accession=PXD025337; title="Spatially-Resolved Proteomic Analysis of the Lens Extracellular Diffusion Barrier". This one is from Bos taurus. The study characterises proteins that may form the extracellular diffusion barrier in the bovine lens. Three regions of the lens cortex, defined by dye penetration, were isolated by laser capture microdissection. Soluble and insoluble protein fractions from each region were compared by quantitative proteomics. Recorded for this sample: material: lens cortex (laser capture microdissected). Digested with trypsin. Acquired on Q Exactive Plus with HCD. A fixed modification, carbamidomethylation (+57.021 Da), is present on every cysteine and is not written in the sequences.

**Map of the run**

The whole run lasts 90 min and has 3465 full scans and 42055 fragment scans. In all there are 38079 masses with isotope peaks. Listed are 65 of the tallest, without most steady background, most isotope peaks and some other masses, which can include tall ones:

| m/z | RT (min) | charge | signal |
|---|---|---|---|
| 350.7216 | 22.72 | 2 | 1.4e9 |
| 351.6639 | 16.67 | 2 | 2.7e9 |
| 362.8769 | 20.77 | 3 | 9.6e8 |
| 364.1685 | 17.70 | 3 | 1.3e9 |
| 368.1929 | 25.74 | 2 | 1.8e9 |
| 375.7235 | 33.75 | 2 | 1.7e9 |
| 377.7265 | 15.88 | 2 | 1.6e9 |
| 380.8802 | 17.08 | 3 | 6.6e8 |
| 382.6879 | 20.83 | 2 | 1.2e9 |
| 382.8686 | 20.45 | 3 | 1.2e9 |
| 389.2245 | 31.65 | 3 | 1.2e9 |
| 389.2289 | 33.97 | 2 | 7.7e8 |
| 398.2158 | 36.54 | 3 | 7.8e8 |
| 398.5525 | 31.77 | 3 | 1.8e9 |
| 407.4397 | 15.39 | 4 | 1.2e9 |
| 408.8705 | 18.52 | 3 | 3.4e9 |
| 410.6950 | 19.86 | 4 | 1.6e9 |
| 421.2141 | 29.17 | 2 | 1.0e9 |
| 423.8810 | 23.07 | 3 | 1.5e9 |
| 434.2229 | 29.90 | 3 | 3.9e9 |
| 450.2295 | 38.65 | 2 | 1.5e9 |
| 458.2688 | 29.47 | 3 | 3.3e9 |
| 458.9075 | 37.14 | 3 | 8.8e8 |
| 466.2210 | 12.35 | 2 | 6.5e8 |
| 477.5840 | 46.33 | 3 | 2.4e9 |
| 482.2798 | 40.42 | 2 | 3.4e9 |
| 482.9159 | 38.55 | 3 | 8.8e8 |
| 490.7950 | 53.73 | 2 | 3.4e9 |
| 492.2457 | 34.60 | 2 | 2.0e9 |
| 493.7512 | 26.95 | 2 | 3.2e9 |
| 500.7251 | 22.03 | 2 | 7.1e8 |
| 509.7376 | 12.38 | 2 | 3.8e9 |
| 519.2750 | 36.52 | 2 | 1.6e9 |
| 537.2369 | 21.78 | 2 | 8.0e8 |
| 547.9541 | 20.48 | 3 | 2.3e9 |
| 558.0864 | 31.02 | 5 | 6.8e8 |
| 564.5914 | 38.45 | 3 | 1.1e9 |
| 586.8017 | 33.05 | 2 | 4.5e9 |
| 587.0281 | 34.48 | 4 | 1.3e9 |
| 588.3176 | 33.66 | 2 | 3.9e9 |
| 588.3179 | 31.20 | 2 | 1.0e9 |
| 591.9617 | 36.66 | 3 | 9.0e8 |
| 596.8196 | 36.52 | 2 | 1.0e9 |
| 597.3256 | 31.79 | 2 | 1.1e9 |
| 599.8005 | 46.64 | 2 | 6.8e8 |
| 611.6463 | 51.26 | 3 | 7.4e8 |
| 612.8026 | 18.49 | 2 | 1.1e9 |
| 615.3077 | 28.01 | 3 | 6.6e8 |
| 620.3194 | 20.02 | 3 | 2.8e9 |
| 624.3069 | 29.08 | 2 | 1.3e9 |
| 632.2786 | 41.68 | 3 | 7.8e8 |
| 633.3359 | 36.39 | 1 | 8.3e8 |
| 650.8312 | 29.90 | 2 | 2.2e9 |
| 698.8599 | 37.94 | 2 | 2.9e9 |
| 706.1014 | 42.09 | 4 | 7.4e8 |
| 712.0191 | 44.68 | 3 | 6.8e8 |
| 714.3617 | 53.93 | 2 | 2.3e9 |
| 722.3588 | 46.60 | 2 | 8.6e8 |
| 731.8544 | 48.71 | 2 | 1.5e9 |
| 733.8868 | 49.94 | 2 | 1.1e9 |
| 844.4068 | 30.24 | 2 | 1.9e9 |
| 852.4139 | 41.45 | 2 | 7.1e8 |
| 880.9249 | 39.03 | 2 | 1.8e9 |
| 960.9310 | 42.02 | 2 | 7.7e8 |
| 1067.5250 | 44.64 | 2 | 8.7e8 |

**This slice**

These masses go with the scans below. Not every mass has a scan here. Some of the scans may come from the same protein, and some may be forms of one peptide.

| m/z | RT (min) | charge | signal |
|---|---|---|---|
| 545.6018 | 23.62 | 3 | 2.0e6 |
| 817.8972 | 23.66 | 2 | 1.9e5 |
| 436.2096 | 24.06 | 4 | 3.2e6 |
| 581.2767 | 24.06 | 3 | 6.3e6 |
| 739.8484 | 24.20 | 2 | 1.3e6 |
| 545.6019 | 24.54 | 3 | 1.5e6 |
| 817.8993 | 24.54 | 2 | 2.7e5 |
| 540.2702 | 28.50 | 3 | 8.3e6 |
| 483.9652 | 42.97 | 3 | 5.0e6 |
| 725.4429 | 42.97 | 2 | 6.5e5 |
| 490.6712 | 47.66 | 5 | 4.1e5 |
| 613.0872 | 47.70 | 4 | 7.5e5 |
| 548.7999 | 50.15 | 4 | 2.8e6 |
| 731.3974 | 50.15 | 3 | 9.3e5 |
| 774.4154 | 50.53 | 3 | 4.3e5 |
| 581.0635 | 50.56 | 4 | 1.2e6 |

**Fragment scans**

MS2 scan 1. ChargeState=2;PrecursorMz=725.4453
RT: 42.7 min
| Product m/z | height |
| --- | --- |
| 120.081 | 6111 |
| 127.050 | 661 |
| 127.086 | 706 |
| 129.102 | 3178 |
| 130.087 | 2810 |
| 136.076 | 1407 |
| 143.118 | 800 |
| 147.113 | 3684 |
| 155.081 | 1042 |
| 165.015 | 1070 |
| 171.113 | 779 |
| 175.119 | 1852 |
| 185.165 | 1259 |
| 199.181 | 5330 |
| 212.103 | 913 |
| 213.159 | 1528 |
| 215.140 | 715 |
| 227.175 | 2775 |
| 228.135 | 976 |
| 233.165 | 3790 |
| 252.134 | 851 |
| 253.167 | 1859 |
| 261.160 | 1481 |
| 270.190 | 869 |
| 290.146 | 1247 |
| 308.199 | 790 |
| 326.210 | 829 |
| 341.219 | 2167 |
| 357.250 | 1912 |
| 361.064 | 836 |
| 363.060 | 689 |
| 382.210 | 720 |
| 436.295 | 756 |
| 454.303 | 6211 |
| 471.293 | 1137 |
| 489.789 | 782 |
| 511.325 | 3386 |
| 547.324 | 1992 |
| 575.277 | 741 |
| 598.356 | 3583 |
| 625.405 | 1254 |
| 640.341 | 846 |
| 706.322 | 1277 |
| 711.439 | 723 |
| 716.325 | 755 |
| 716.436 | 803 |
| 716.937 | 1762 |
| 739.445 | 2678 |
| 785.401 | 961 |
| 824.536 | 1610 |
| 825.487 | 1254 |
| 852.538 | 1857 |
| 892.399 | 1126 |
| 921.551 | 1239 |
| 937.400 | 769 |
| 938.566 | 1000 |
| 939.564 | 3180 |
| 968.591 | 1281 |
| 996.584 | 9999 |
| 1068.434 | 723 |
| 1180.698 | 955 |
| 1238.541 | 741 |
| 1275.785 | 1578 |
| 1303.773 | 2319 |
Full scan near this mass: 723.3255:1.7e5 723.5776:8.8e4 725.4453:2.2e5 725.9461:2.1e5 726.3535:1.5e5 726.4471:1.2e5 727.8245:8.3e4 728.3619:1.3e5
Peak annotations: 147.113 is y1 +K | 357.250 is y3 +PL | 454.303 is y4 +P | 511.325 is y5 +G | 598.356 is y6 +S | 711.439 is y7 +I | 825.487 is y8 +N | 938.566 is y9 +L | 1180.698 is y11 +EI | 270.190 is b2 +LR | 625.405 is b5 +EIL | 739.445 is b6 +N | 852.538 is b7 +I | 939.564 is b8 +S | 996.584 is b9 +G | 547.324 is b10++ +P | 1303.773 is b12 +PL | 129.102 is y1-H2O | 130.087 is y1-NH3 | 436.295 is y4-H2O | 253.167 is b2-NH3 | 382.210 is b3-NH3 | 921.551 is b8-H2O | 489.789 is b9-H2O++ | 824.536 is a7 | 968.591 is a9 | 1275.785 is a12 | 716.436 is parent-H2O++ | 716.937 is parent-NH3++ | 127.086 is internal GP-CO | 155.081 is internal GP | 199.181 is internal IL-CO | 227.175 is internal IL | 228.135 is internal LN | 252.134 is internal GPP | 308.199 is internal PPL | 341.219 is internal ILN
Top hit: LREILNISGPPLK (high, 99%)

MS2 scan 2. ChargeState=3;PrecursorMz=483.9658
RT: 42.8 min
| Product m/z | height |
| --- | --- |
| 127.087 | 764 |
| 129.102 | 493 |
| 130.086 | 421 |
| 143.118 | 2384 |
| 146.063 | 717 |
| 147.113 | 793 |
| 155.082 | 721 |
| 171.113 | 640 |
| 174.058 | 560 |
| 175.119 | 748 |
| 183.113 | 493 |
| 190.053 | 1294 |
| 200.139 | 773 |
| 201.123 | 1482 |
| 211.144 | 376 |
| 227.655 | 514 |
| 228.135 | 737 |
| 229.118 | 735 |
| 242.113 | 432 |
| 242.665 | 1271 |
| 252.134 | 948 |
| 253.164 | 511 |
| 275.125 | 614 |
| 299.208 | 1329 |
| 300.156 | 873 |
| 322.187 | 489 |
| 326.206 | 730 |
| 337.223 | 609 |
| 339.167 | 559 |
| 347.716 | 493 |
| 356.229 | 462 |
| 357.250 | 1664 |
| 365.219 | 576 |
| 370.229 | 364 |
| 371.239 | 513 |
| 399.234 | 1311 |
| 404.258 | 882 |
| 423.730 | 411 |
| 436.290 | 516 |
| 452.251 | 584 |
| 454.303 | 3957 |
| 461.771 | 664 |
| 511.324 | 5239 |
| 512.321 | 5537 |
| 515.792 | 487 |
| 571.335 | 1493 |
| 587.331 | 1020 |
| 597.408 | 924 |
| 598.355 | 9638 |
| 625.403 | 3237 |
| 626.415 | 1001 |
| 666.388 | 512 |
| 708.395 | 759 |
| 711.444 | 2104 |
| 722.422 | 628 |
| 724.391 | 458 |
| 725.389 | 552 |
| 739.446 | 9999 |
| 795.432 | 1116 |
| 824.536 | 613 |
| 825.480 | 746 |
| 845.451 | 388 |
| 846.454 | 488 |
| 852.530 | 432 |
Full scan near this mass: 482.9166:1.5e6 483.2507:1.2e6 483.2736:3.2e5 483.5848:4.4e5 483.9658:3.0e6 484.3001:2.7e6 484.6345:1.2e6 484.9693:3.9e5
Same neutral mass as scan 1, at another charge and at about the same time. Shared peaks include that scan's b7, y1, y3, y4, y5, y6, y7 and y8.
Peak annotations: 147.113 is y1 +K | 357.250 is y3 +PL | 454.303 is y4 +P | 227.655 is y4++ | 511.324 is y5 +G | 598.355 is y6 +S | 711.444 is y7 +I | 825.480 is y8 +N | 399.234 is b3 +LRE | 512.321 is b4 +I | 625.403 is b5 +L | 739.446 is b6 +N | 370.229 is b6++ | 852.530 is b7 +I | 129.102 is y1-H2O | 130.086 is y1-NH3 | 436.290 is y4-H2O | 253.164 is b2-NH3 | 127.087 is b2-NH3++ | 722.422 is b6-NH3 | 461.771 is b8-NH3++ | 587.331 is b11-NH3++ | 371.239 is a3 | 597.408 is a5 | 824.536 is a7 | 155.082 is internal GP | 183.113 is internal IS-H2O | 200.139 is internal LN-CO | 201.123 is internal IS | 211.144 is internal PL | 228.135 is internal LN | 242.113 is internal SGP | 252.134 is internal GPP | 339.167 is internal SGPP | 365.219 is internal GPPL
Top hit: LREILNISGPPLK (high, 99%)

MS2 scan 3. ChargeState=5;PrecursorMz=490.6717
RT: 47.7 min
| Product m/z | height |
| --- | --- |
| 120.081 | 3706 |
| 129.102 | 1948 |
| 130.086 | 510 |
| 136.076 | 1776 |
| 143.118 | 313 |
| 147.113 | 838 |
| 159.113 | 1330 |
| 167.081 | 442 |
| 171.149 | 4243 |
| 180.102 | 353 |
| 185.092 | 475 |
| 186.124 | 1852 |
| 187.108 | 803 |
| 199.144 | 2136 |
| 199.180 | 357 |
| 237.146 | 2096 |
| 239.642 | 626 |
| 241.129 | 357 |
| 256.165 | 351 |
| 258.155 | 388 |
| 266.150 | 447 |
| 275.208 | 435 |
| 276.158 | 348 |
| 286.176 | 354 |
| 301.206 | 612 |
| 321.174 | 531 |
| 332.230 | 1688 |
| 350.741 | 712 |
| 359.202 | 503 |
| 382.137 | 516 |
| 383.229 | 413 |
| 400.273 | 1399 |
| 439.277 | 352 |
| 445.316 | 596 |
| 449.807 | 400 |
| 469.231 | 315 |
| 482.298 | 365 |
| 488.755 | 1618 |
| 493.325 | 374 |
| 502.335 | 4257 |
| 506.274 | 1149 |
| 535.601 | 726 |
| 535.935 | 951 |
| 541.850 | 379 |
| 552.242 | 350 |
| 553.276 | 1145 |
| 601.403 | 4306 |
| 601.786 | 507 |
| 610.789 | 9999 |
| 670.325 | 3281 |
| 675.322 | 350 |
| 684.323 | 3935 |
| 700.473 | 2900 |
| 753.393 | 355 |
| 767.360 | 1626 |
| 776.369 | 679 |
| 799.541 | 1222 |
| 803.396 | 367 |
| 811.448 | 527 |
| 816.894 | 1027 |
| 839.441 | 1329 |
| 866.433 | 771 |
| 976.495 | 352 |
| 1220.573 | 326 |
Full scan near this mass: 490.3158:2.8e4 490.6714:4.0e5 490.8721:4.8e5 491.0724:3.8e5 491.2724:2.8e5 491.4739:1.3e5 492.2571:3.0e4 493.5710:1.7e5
Peak annotations: 147.113 is y1 +K | 275.208 is y2 +K | 332.230 is y3 +G | 445.316 is y4 +L | 502.335 is y5 +G | 601.403 is y6 +V | 301.206 is y6++ | 700.473 is y7 +V | 350.741 is y7++ | 799.541 is y8 +V | 400.273 is y8++ | 449.807 is y9++ +V | 493.325 is y10++ +S | 541.850 is y11++ +P | 258.155 is b2 +TR | 359.202 is b3 +T | 506.274 is b4 +F | 839.441 is b7 +YGL | 976.495 is b8 +H | 488.755 is b8++ | 553.276 is b9++ +E | 1220.573 is b10 +D | 610.789 is b10++ | 684.323 is b11++ +F | 776.369 is b13++ +PS | 129.102 is y1-H2O | 130.086 is y1-NH3 | 241.129 is b2-NH3 | 601.786 is b10-H2O++ | 675.322 is b11-H2O++ | 767.360 is b13-H2O++ | 816.894 is b14-H2O++ | 866.433 is b15-H2O++ | 811.448 is a7 | 159.113 is internal SV-CO | 167.081 is internal PS-H2O | 171.149 is internal VV-CO | 185.092 is internal PS | 186.124 is internal GK | 187.108 is internal SV | 199.144 is internal VV | 256.165 is internal VVG | 286.176 is internal SVV | 382.137 is internal HED | 383.229 is internal PSVV | 482.298 is internal PSVVV | 120.081 is immonium F | 136.076 is immonium Y
Top hit: TRTFYGLHEDFPSVVVVGLGKK (high, 99%)

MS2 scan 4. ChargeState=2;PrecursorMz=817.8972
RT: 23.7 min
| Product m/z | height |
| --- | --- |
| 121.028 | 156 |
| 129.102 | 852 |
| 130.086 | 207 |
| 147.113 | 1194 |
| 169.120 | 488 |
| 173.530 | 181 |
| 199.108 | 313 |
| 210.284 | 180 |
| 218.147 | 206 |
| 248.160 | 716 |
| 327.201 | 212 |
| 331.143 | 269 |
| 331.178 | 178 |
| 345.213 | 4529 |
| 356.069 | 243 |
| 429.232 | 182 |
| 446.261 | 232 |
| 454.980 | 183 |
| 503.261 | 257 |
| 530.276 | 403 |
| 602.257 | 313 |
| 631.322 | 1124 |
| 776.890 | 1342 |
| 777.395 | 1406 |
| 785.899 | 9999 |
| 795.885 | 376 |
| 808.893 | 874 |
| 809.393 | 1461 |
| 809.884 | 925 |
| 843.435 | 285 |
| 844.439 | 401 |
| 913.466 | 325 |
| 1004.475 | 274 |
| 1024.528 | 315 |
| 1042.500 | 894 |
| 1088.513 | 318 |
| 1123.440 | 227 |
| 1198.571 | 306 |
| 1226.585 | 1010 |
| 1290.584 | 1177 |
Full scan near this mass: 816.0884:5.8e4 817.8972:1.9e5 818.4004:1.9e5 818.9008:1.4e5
Peak annotations: 147.113 is y1 +K | 248.160 is y2 +T | 345.213 is y3 +P | 446.261 is y4 +T | 1004.475 is y9 | 530.276 is b4 | 631.322 is b5 +T | 913.466 is b8 +PAN | 1042.500 is b9 +E | 1290.584 is b11 +M(+15.99)T | 129.102 is y1-H2O | 130.086 is y1-NH3 | 327.201 is y3-H2O | 429.232 is y4-NH3 | 1226.585 is b11-CH4SO | 785.899 is parent-CH4SO++ | 808.893 is parent-H2O++ | 809.393 is parent-NH3++ | 199.108 is internal TP
Top hit: RLMETPANEM(+15.99)TPTK (high, 99%)

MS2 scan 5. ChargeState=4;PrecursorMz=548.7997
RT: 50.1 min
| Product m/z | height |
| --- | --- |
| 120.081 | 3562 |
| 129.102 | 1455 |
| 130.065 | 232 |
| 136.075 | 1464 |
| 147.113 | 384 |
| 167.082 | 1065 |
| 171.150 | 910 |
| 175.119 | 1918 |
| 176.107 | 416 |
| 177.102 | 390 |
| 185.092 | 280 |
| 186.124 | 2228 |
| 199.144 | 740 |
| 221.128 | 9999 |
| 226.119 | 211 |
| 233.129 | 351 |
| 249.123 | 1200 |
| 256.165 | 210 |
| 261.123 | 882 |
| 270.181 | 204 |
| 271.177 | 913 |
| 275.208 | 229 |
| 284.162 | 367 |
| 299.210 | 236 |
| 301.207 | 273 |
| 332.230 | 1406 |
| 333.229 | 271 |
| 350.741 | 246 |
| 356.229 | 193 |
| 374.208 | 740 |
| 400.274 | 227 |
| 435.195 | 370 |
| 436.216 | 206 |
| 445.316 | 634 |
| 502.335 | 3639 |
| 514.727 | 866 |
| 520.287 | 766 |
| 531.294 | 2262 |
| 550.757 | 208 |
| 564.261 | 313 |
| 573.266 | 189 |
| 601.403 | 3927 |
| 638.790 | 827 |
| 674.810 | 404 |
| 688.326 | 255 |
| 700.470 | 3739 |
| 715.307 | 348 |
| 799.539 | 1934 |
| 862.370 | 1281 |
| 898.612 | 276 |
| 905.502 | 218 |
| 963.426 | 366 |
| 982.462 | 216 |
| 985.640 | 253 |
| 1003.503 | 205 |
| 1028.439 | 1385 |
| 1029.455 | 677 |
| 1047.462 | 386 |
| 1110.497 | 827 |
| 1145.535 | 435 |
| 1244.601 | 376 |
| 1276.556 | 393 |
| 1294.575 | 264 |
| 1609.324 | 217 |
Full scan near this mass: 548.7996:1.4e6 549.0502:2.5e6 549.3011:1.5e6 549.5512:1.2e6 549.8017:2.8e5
Compared with scan 3, this peptide measures about 257.15 Da lighter. Shared peaks include that scan's y4, y5, y6, y6++, y7, y7++, y8 and y8++. Shifted by that mass: scan 3's b4 to 249.123 (b2 here), b10 to 963.426 (b8 here).
Peak annotations: 147.113 is y1 +K | 275.208 is y2 +K | 332.230 is y3 +G | 445.316 is y4 +L | 502.335 is y5 +G | 601.403 is y6 +V | 301.207 is y6++ | 700.470 is y7 +V | 350.741 is y7++ | 799.539 is y8 +V | 400.274 is y8++ | 898.612 is y9 +V | 985.640 is y10 +S | 249.123 is b2 +TF | 963.426 is b8 | 1110.497 is b9 +F | 1294.575 is b11 +PS | 129.102 is y1-H2O | 1276.556 is b11-H2O | 638.790 is b11-H2O++ | 688.326 is b12-H2O++ | 221.128 is a2 | 167.082 is internal PS-H2O | 171.150 is internal VV-CO | 185.092 is internal PS | 186.124 is internal GK | 199.144 is internal VV | 256.165 is internal VVG | 270.181 is internal VGL | 284.162 is internal PSV | 299.210 is internal LGK | 356.229 is internal GLGK | 120.081 is immonium F | 136.075 is immonium Y
Top hit: TFYGLHEDFPSVVVVGLGKK (high, 99%)

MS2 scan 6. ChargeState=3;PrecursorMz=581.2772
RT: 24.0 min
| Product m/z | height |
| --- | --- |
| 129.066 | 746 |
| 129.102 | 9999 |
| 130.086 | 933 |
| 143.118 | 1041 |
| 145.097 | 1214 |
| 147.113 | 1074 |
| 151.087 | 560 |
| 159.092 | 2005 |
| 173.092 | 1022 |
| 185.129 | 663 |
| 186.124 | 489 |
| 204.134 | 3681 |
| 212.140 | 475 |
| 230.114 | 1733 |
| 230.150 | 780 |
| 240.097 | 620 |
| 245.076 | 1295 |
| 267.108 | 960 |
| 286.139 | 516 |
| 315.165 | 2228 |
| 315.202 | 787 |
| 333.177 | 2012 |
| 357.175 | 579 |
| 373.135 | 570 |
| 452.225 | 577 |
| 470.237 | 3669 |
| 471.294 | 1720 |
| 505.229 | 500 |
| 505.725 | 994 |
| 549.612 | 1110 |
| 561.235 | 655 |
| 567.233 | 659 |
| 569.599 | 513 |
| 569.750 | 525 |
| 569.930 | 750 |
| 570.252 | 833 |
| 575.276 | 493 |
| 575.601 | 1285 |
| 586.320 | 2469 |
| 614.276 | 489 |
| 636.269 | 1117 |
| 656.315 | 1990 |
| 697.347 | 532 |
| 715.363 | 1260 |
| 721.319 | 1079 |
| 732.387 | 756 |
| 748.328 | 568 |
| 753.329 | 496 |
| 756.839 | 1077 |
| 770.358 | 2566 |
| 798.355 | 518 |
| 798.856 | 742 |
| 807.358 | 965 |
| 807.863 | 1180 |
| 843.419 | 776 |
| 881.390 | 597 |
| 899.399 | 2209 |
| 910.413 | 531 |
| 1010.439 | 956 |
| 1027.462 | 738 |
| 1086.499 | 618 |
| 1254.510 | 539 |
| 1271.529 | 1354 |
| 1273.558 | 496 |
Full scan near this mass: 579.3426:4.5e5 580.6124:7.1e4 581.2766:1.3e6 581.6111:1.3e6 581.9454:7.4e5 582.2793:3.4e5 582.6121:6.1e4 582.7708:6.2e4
Peak annotations: 147.113 is y1 +K | 204.134 is y2 +G | 333.177 is y3 +E | 470.237 is y4 +H | 656.315 is y5 +W | 770.358 is y6 +N | 899.399 is y7 +E | 1027.462 is y8 +Q | 1271.529 is y10 +DE | 636.269 is y10++ | 721.319 is y12++ +GI | 756.839 is y13++ +A | 807.358 is y14++ +T | 230.150 is b2 +KT | 471.294 is b5 +AGI | 586.320 is b6 +D | 715.363 is b7 +E | 843.419 is b8 +Q | 1086.499 is b10 +EN | 798.355 is b14++ | 129.102 is y1-H2O | 130.086 is y1-NH3 | 186.124 is y2-H2O | 315.165 is y3-H2O | 452.225 is y4-H2O | 753.329 is y6-NH3 | 881.390 is y7-H2O | 1010.439 is y8-NH3 | 505.229 is y8-H2O++ | 505.725 is y8-NH3++ | 569.750 is y9-H2O++ | 1254.510 is y10-NH3 | 748.328 is y13-NH3++ | 798.856 is y14-NH3++ | 212.140 is b2-H2O | 697.347 is b7-H2O | 575.276 is parent-H2O+++ | 575.601 is parent-NH3+++ | 129.066 is internal AG | 145.097 is internal TA-CO | 173.092 is internal TA | 230.114 is internal TAG | 245.076 is internal DE | 267.108 is internal HE | 286.139 is internal GID | 357.175 is internal AGID | 373.135 is internal DEQ | 567.233 is internal ENWH | 159.092 is immonium W | 807.863 is y14++ 13C
Top hit: KTAGIDEQENWHEGK (high, 99%)

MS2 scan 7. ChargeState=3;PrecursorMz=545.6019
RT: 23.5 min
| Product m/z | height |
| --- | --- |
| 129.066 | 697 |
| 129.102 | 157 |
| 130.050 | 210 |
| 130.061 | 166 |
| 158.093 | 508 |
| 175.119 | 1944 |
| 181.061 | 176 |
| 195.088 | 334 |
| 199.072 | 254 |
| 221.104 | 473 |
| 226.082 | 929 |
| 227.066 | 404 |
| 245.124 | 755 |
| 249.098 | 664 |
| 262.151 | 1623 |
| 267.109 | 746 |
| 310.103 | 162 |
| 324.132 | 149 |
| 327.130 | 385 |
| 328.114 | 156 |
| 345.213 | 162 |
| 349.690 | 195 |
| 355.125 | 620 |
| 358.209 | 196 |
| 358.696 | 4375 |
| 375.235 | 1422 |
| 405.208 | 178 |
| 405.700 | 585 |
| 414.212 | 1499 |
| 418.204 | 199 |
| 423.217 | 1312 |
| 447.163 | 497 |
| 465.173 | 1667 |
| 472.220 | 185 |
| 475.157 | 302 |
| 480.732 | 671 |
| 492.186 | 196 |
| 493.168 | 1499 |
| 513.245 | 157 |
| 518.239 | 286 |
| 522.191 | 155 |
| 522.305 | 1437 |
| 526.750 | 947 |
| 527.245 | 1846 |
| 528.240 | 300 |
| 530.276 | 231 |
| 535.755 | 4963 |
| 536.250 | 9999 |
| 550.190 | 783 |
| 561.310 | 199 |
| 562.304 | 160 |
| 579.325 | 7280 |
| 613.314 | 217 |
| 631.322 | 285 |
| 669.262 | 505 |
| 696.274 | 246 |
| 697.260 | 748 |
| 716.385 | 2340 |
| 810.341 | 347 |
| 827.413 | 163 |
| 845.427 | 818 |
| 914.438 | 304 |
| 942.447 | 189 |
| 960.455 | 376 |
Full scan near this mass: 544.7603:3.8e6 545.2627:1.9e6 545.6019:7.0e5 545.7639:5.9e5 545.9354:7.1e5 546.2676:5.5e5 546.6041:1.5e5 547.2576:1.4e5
Peak annotations: -
Top hit: not identified

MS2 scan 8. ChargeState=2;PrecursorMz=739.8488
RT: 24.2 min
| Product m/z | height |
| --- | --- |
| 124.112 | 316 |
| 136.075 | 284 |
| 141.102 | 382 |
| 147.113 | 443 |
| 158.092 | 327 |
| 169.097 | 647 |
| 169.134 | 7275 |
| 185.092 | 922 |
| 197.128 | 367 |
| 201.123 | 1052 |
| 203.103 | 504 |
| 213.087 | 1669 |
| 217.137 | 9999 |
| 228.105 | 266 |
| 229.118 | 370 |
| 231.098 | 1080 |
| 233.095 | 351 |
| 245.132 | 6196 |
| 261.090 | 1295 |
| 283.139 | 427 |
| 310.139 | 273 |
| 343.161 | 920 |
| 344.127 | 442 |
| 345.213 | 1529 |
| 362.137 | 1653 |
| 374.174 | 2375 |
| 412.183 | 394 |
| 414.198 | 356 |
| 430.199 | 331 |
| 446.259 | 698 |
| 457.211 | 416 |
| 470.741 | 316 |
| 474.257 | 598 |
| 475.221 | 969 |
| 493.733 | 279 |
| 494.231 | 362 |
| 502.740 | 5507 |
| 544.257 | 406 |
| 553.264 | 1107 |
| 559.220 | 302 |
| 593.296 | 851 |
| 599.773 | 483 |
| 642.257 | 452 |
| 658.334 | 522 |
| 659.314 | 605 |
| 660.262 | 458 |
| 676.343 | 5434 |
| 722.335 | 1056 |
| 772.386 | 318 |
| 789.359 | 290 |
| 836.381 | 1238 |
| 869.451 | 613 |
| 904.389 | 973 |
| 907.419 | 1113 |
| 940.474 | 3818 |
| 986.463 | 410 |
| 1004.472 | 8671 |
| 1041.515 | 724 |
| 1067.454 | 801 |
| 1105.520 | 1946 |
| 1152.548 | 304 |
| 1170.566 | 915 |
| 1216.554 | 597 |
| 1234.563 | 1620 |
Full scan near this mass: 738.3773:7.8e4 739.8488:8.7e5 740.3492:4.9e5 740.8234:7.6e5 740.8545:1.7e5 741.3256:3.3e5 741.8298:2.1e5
Against scan 4, this peptide measures about 156.10 Da lighter. Recurring here: scan 4's y1, y3, y4 and y9. Shifted by that mass: that scan's b4 to 374.174 (b3 here), b5 to 475.221 (b4 here).
Peak annotations: 147.113 is y1 +K | 345.213 is y3 +PT | 446.259 is y4 +T | 593.296 is y5 +M(+15.99) | 722.335 is y6 +E | 836.381 is y7 +N | 907.419 is y8 +A | 1004.472 is y9 +P | 502.740 is y9++ | 1105.520 is y10 +T | 553.264 is y10++ | 1234.563 is y11 +E | 245.132 is b2 +LM | 374.174 is b3 +E | 475.221 is b4 +T | 772.386 is y7-CH4SO | 940.474 is y9-CH4SO | 986.463 is y9-H2O | 470.741 is y9-CH4SO++ | 493.733 is y9-H2O++ | 494.231 is y9-NH3++ | 1041.515 is y10-CH4SO | 544.257 is y10-H2O++ | 1170.566 is y11-CH4SO | 1216.554 is y11-H2O | 457.211 is b4-H2O | 217.137 is a2 | 141.102 is internal PA-CO | 169.097 is internal PA | 203.103 is internal ET-CO | 213.087 is internal ET-H2O | 231.098 is internal ET | 233.095 is internal ME-CO | 261.090 is internal ME | 283.139 is internal PAN | 344.127 is internal MET-H2O | 362.137 is internal MET | 412.183 is internal PANE | 559.220 is internal PANEM(+15.99) | 660.262 is internal PANEM(+15.99)T
Top hit: LMETPANEM(+15.99)TPTK (high, 99%)
Further peaks fit a co-eluting peptide: DINAYNGEEPTEK, charge 2, m/z 740.34; its peaks: 229.118 is b2 | 343.161 is b3 | 414.198 is b4 | 474.257 is y4 | 789.359 is y7

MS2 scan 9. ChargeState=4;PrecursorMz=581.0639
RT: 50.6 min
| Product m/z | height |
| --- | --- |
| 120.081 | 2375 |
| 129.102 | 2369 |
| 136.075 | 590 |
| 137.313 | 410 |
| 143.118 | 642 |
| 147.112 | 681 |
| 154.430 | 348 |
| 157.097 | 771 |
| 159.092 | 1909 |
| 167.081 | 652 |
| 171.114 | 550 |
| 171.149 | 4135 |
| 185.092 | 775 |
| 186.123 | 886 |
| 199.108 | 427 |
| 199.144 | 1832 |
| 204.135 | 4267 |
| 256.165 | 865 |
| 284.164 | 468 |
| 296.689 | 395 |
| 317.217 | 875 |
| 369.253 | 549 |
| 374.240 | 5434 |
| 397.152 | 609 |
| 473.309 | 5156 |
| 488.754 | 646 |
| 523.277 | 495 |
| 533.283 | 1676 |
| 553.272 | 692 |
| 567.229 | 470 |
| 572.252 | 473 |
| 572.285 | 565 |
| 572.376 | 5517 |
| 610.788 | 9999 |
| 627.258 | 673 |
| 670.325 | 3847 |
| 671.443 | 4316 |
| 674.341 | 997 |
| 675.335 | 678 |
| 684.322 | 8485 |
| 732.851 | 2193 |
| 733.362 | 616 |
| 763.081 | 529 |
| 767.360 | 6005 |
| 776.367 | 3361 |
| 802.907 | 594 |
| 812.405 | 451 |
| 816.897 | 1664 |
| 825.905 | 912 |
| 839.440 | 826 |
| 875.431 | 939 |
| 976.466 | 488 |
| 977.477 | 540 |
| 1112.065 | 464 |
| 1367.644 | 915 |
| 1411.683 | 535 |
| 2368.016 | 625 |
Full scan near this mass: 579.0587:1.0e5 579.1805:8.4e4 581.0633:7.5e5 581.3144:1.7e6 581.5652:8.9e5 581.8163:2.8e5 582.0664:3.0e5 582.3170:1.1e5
Relative to scan 3, the neutral mass is about 128.10 Da lighter. Recurring here: scan 3's b7, b8++, b9++, b10++, b11++, b13++ and y1. Moved by the same mass: that scan's y3 to 204.135 (y2 here), y4 to 317.217 (y3 here), y5 to 374.240 (y4 here), y6 to 473.309 (y5 here), y7 to 572.376 (y6 here).
Peak annotations: 147.112 is y1 +K | 204.135 is y2 +G | 317.217 is y3 +L | 374.240 is y4 +G | 473.309 is y5 +V | 572.376 is y6 +V | 671.443 is y7 +V | 839.440 is b7 | 488.754 is b8++ +H | 553.272 is b9++ +E | 610.788 is b10++ +D | 1367.644 is b11 +F | 684.322 is b11++ | 732.851 is b12++ +P | 776.367 is b13++ +S | 825.905 is b14++ +V | 875.431 is b15++ +V | 129.102 is y1-H2O | 186.123 is y2-H2O | 767.360 is b13-H2O++ | 816.897 is b14-H2O++ | 143.118 is internal GL-CO | 157.097 is internal VG | 167.081 is internal PS-H2O | 171.114 is internal GL | 171.149 is internal VV-CO | 185.092 is internal PS | 199.144 is internal VV | 256.165 is internal VVG | 369.253 is internal VVGL | 120.081 is immonium F | 136.075 is immonium Y
Top hit: TRTFYGLHEDFPSVVVVGLGK (high, 99%)

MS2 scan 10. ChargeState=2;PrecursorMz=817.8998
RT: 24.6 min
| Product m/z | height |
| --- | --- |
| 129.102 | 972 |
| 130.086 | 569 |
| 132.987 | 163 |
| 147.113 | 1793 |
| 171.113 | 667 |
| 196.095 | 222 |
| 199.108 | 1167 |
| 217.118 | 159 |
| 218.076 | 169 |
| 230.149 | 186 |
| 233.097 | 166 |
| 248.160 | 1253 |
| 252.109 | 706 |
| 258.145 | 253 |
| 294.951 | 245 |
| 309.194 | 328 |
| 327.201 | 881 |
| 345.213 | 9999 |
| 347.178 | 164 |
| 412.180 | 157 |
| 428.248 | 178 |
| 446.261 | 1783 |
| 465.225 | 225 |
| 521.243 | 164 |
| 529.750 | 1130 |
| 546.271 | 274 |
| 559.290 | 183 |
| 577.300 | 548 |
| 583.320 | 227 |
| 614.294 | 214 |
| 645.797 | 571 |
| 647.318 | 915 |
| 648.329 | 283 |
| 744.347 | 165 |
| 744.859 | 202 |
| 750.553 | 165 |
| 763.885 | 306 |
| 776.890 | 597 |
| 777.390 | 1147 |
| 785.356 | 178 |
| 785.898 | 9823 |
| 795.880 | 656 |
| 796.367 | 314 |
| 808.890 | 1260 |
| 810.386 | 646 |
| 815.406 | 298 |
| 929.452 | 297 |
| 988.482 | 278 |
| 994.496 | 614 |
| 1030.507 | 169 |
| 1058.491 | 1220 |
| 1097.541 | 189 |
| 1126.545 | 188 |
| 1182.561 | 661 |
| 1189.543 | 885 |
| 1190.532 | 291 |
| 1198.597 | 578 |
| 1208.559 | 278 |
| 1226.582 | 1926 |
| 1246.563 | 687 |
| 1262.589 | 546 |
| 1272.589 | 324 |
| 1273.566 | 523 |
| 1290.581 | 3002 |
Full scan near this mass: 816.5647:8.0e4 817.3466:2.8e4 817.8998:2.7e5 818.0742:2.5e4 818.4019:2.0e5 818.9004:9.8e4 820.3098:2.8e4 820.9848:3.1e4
The same precursor as scan 4. A modification may sit on another residue here, which would move the fragments between the two sites. The peaks in common include scan 4's b11, y1, y2, y3 and y4.
Peak annotations: 147.113 is y1 +K | 248.160 is y2 +T | 345.213 is y3 +P | 446.261 is y4 +T | 577.300 is y5 +M | 988.482 is y9 | 546.271 is b4 | 647.318 is b5 +T | 815.406 is b7 +PA | 929.452 is b8 +N | 465.225 is b8++ | 1058.491 is b9 +E | 529.750 is b9++ | 1189.543 is b10 +M | 1290.581 is b11 +T | 645.797 is b11++ | 129.102 is y1-H2O | 130.086 is y1-NH3 | 230.149 is y2-H2O | 327.201 is y3-H2O | 428.248 is y4-H2O | 559.290 is y5-H2O | 583.320 is b5-CH4SO | 994.496 is b9-CH4SO | 1226.582 is b11-CH4SO | 1262.589 is a11 | 785.898 is parent-CH4SO++ | 808.890 is parent-H2O++ | 171.113 is internal TP-CO | 199.108 is internal TP | 233.097 is internal MT | 412.180 is internal PANE
Top hit: RLM(+15.99)ETPANEMTPTK (high, 99%)

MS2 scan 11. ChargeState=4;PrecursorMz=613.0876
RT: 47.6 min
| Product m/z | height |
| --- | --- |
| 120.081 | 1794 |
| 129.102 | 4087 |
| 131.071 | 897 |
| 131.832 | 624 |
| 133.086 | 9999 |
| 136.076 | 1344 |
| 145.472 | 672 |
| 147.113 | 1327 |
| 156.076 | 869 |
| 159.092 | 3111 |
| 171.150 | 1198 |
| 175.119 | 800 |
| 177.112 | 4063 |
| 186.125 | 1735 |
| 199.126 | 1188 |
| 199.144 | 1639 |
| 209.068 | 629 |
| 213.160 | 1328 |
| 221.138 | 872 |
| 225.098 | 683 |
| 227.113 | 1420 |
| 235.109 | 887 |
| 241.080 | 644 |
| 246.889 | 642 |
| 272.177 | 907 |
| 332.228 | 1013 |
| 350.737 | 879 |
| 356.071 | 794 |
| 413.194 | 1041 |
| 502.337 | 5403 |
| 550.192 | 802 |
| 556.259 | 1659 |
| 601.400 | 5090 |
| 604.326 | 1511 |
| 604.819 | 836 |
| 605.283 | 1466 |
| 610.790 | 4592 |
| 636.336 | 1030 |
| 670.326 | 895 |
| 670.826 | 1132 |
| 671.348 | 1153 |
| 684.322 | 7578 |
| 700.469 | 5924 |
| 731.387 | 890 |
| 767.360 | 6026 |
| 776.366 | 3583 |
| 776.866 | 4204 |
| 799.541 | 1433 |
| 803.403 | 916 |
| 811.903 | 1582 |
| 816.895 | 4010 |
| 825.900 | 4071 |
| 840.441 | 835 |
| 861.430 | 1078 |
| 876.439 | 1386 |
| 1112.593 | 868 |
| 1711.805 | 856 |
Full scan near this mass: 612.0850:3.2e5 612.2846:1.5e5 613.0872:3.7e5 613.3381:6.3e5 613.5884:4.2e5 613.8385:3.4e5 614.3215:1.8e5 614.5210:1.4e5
Same neutral mass as scan 3, in a different charge state and at about the same time. Shared peaks include that scan's b13++, y1, y3, y5, y6, y7, y7++ and y8.
Peak annotations: 147.113 is y1 +K | 332.228 is y3 +GK | 502.337 is y5 +GL | 601.400 is y6 +V | 700.469 is y7 +V | 350.737 is y7++ | 799.541 is y8 +V | 731.387 is y20+++ | 610.790 is b10++ | 684.322 is b11++ +F | 776.366 is b13++ +PS | 825.900 is b14++ +V | 129.102 is y1-H2O | 767.360 is b13-H2O++ | 816.895 is b14-H2O++ | 171.150 is internal VV-CO | 186.125 is internal GK | 199.144 is internal VV | 120.081 is immonium F | 136.076 is immonium Y | 776.866 is b13++ 13C
Top hit: TRTFYGLHEDFPSVVVVGLGKK (fairly high, 90%)

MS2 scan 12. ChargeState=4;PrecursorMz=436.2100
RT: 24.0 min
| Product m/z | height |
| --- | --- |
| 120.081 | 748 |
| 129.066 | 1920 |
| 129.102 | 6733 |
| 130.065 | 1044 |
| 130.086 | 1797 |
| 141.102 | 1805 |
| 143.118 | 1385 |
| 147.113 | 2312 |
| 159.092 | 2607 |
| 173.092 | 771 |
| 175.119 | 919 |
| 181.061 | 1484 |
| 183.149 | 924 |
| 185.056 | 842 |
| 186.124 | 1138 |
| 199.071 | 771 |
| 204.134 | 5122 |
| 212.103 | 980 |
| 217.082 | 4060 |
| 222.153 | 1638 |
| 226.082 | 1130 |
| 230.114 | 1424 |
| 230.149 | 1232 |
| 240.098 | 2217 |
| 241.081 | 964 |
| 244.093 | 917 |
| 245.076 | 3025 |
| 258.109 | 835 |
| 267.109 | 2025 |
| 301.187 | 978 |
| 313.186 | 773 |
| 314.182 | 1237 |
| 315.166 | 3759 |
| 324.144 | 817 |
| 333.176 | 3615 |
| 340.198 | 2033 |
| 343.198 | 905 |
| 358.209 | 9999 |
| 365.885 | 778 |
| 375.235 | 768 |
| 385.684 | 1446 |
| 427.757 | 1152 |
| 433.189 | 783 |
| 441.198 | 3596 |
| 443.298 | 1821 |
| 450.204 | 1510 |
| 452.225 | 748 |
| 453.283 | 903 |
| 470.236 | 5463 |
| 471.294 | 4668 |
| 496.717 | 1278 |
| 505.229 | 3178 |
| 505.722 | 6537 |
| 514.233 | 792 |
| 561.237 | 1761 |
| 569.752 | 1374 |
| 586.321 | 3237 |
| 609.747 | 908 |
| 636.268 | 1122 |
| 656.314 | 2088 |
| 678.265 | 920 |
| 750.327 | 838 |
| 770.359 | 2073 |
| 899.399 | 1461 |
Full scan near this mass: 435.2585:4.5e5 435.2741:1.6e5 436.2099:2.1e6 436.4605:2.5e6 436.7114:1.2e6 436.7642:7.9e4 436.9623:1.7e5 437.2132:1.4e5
Same neutral mass as scan 6, at another charge and at about the same time. The peaks in common include scan 6's y1, y2, y3, y4, y5, y6, y7 and y10++.
Peak annotations: 147.113 is y1 +K | 204.134 is y2 +G | 333.176 is y3 +E | 470.236 is y4 +H | 656.314 is y5 +W | 770.359 is y6 +N | 385.684 is y6++ | 899.399 is y7 +E | 450.204 is y7++ | 514.233 is y8++ +Q | 636.268 is y10++ +DE | 230.149 is b2 +KT | 301.187 is b3 +A | 358.209 is b4 +G | 471.294 is b5 +I | 586.321 is b6 +D | 129.102 is y1-H2O | 130.086 is y1-NH3 | 186.124 is y2-H2O | 315.166 is y3-H2O | 452.225 is y4-H2O | 441.198 is y7-H2O++ | 505.229 is y8-H2O++ | 505.722 is y8-NH3++ | 569.752 is y9-H2O++ | 340.198 is b4-H2O | 453.283 is b5-H2O | 443.298 is a5 | 129.066 is internal AG | 173.092 is internal TA | 212.103 is internal TAG-H2O | 217.082 is internal DE-CO | 226.082 is internal EN-H2O | 230.114 is internal TAG | 240.098 is internal EQ-H2O | 244.093 is internal EN | 245.076 is internal DE | 258.109 is internal EQ | 267.109 is internal HE | 324.144 is internal WH | 343.198 is internal TAGI | 159.092 is immonium W
Top hit: KTAGIDEQENWHEGK (high, 99%)

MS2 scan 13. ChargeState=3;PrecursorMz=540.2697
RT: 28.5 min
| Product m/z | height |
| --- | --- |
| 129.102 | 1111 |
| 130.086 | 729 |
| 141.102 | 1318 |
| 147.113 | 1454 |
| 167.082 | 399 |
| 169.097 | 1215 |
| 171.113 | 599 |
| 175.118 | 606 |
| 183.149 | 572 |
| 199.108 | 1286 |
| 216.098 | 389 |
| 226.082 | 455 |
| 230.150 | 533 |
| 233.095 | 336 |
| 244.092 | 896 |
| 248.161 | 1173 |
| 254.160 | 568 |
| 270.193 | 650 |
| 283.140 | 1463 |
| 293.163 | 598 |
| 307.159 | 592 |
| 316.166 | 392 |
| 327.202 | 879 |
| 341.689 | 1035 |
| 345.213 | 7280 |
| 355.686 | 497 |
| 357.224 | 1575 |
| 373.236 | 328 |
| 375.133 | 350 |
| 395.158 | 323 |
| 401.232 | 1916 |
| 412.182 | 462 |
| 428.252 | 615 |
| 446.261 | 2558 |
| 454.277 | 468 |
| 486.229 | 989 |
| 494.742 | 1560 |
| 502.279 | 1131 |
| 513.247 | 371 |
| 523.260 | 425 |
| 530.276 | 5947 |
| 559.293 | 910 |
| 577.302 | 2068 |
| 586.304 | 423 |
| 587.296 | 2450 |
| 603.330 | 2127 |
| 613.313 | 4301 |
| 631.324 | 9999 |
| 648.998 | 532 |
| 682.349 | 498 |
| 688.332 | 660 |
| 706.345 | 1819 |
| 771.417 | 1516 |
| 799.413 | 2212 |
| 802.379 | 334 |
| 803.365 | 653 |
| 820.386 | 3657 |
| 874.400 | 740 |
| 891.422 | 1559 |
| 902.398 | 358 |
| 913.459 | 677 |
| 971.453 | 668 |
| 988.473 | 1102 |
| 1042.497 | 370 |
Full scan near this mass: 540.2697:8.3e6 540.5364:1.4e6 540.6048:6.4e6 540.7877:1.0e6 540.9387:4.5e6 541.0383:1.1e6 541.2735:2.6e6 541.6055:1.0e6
Compared with scan 4, this peptide measures about 15.99 Da lighter. Recurring here: scan 4's b4, b5, b8, b9, y1, y2, y3 and y4. Moved by the same mass: that scan's y9 to 988.473.
Peak annotations: 147.113 is y1 +K | 248.161 is y2 +T | 345.213 is y3 +P | 446.261 is y4 +T | 577.302 is y5 +M | 706.345 is y6 +E | 820.386 is y7 +N | 891.422 is y8 +A | 988.473 is y9 +P | 494.742 is y9++ | 270.193 is b2 +RL | 401.232 is b3 +M | 530.276 is b4 +E | 631.324 is b5 +T | 316.166 is b5++ | 799.413 is b7 +PA | 913.459 is b8 +N | 1042.497 is b9 +E | 129.102 is y1-H2O | 130.086 is y1-NH3 | 230.150 is y2-H2O | 327.202 is y3-H2O | 428.252 is y4-H2O | 559.293 is y5-H2O | 688.332 is y6-H2O | 802.379 is y7-H2O | 803.365 is y7-NH3 | 874.400 is y8-NH3 | 971.453 is y9-NH3 | 486.229 is y9-NH3++ | 513.247 is b4-NH3 | 613.313 is b5-H2O | 307.159 is b5-H2O++ | 355.686 is b6-H2O++ | 373.236 is a3 | 502.279 is a4 | 603.330 is a5 | 771.417 is a7 | 141.102 is internal PA-CO | 169.097 is internal PA | 171.113 is internal TP-CO | 199.108 is internal TP | 216.098 is internal NE-CO | 226.082 is internal NE-H2O | 233.095 is internal MT | 244.092 is internal NE | 283.140 is internal PAN | 375.133 is internal NEM | 412.182 is internal PANE
Top hit: RLMETPANEMTPTK (high, 99%)

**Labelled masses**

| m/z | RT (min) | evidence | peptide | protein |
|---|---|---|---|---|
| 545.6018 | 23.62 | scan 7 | not assigned | - |
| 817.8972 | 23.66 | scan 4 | RLMETPANEM(+15.99)TPTK | LAP3 |
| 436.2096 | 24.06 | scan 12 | KTAGIDEQENWHEGK | LAP3 |
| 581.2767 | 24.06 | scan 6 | KTAGIDEQENWHEGK | LAP3 |
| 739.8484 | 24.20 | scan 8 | LMETPANEM(+15.99)TPTK | LAP3 |
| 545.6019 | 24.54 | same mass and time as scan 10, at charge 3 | RLM(+15.99)ETPANEMTPTK | LAP3 |
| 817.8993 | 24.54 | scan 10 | RLM(+15.99)ETPANEMTPTK | LAP3 |
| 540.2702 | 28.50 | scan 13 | RLMETPANEMTPTK | LAP3 |
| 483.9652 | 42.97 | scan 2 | LREILNISGPPLK | LAP3 |
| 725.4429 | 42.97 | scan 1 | LREILNISGPPLK | LAP3 |
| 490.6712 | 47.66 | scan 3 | TRTFYGLHEDFPSVVVVGLGKK | LAP3 |
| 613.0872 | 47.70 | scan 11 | TRTFYGLHEDFPSVVVVGLGKK | LAP3 |
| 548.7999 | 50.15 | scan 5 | TFYGLHEDFPSVVVVGLGKK | LAP3 |
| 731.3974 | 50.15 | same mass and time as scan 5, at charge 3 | TFYGLHEDFPSVVVVGLGKK | LAP3 |
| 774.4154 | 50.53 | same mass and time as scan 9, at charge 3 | TRTFYGLHEDFPSVVVVGLGK | LAP3 |
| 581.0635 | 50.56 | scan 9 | TRTFYGLHEDFPSVVVVGLGK | LAP3 |

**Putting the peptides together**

- Scans 1, 2, 3, 4, 5, 6, 8, 9, 10, 11, 12 and 13: 7 peptides of Cytosol aminopeptidase (LAP3, P00727). These scans cover residues 67-79, 83-118 and 201-214 of its 519 residues.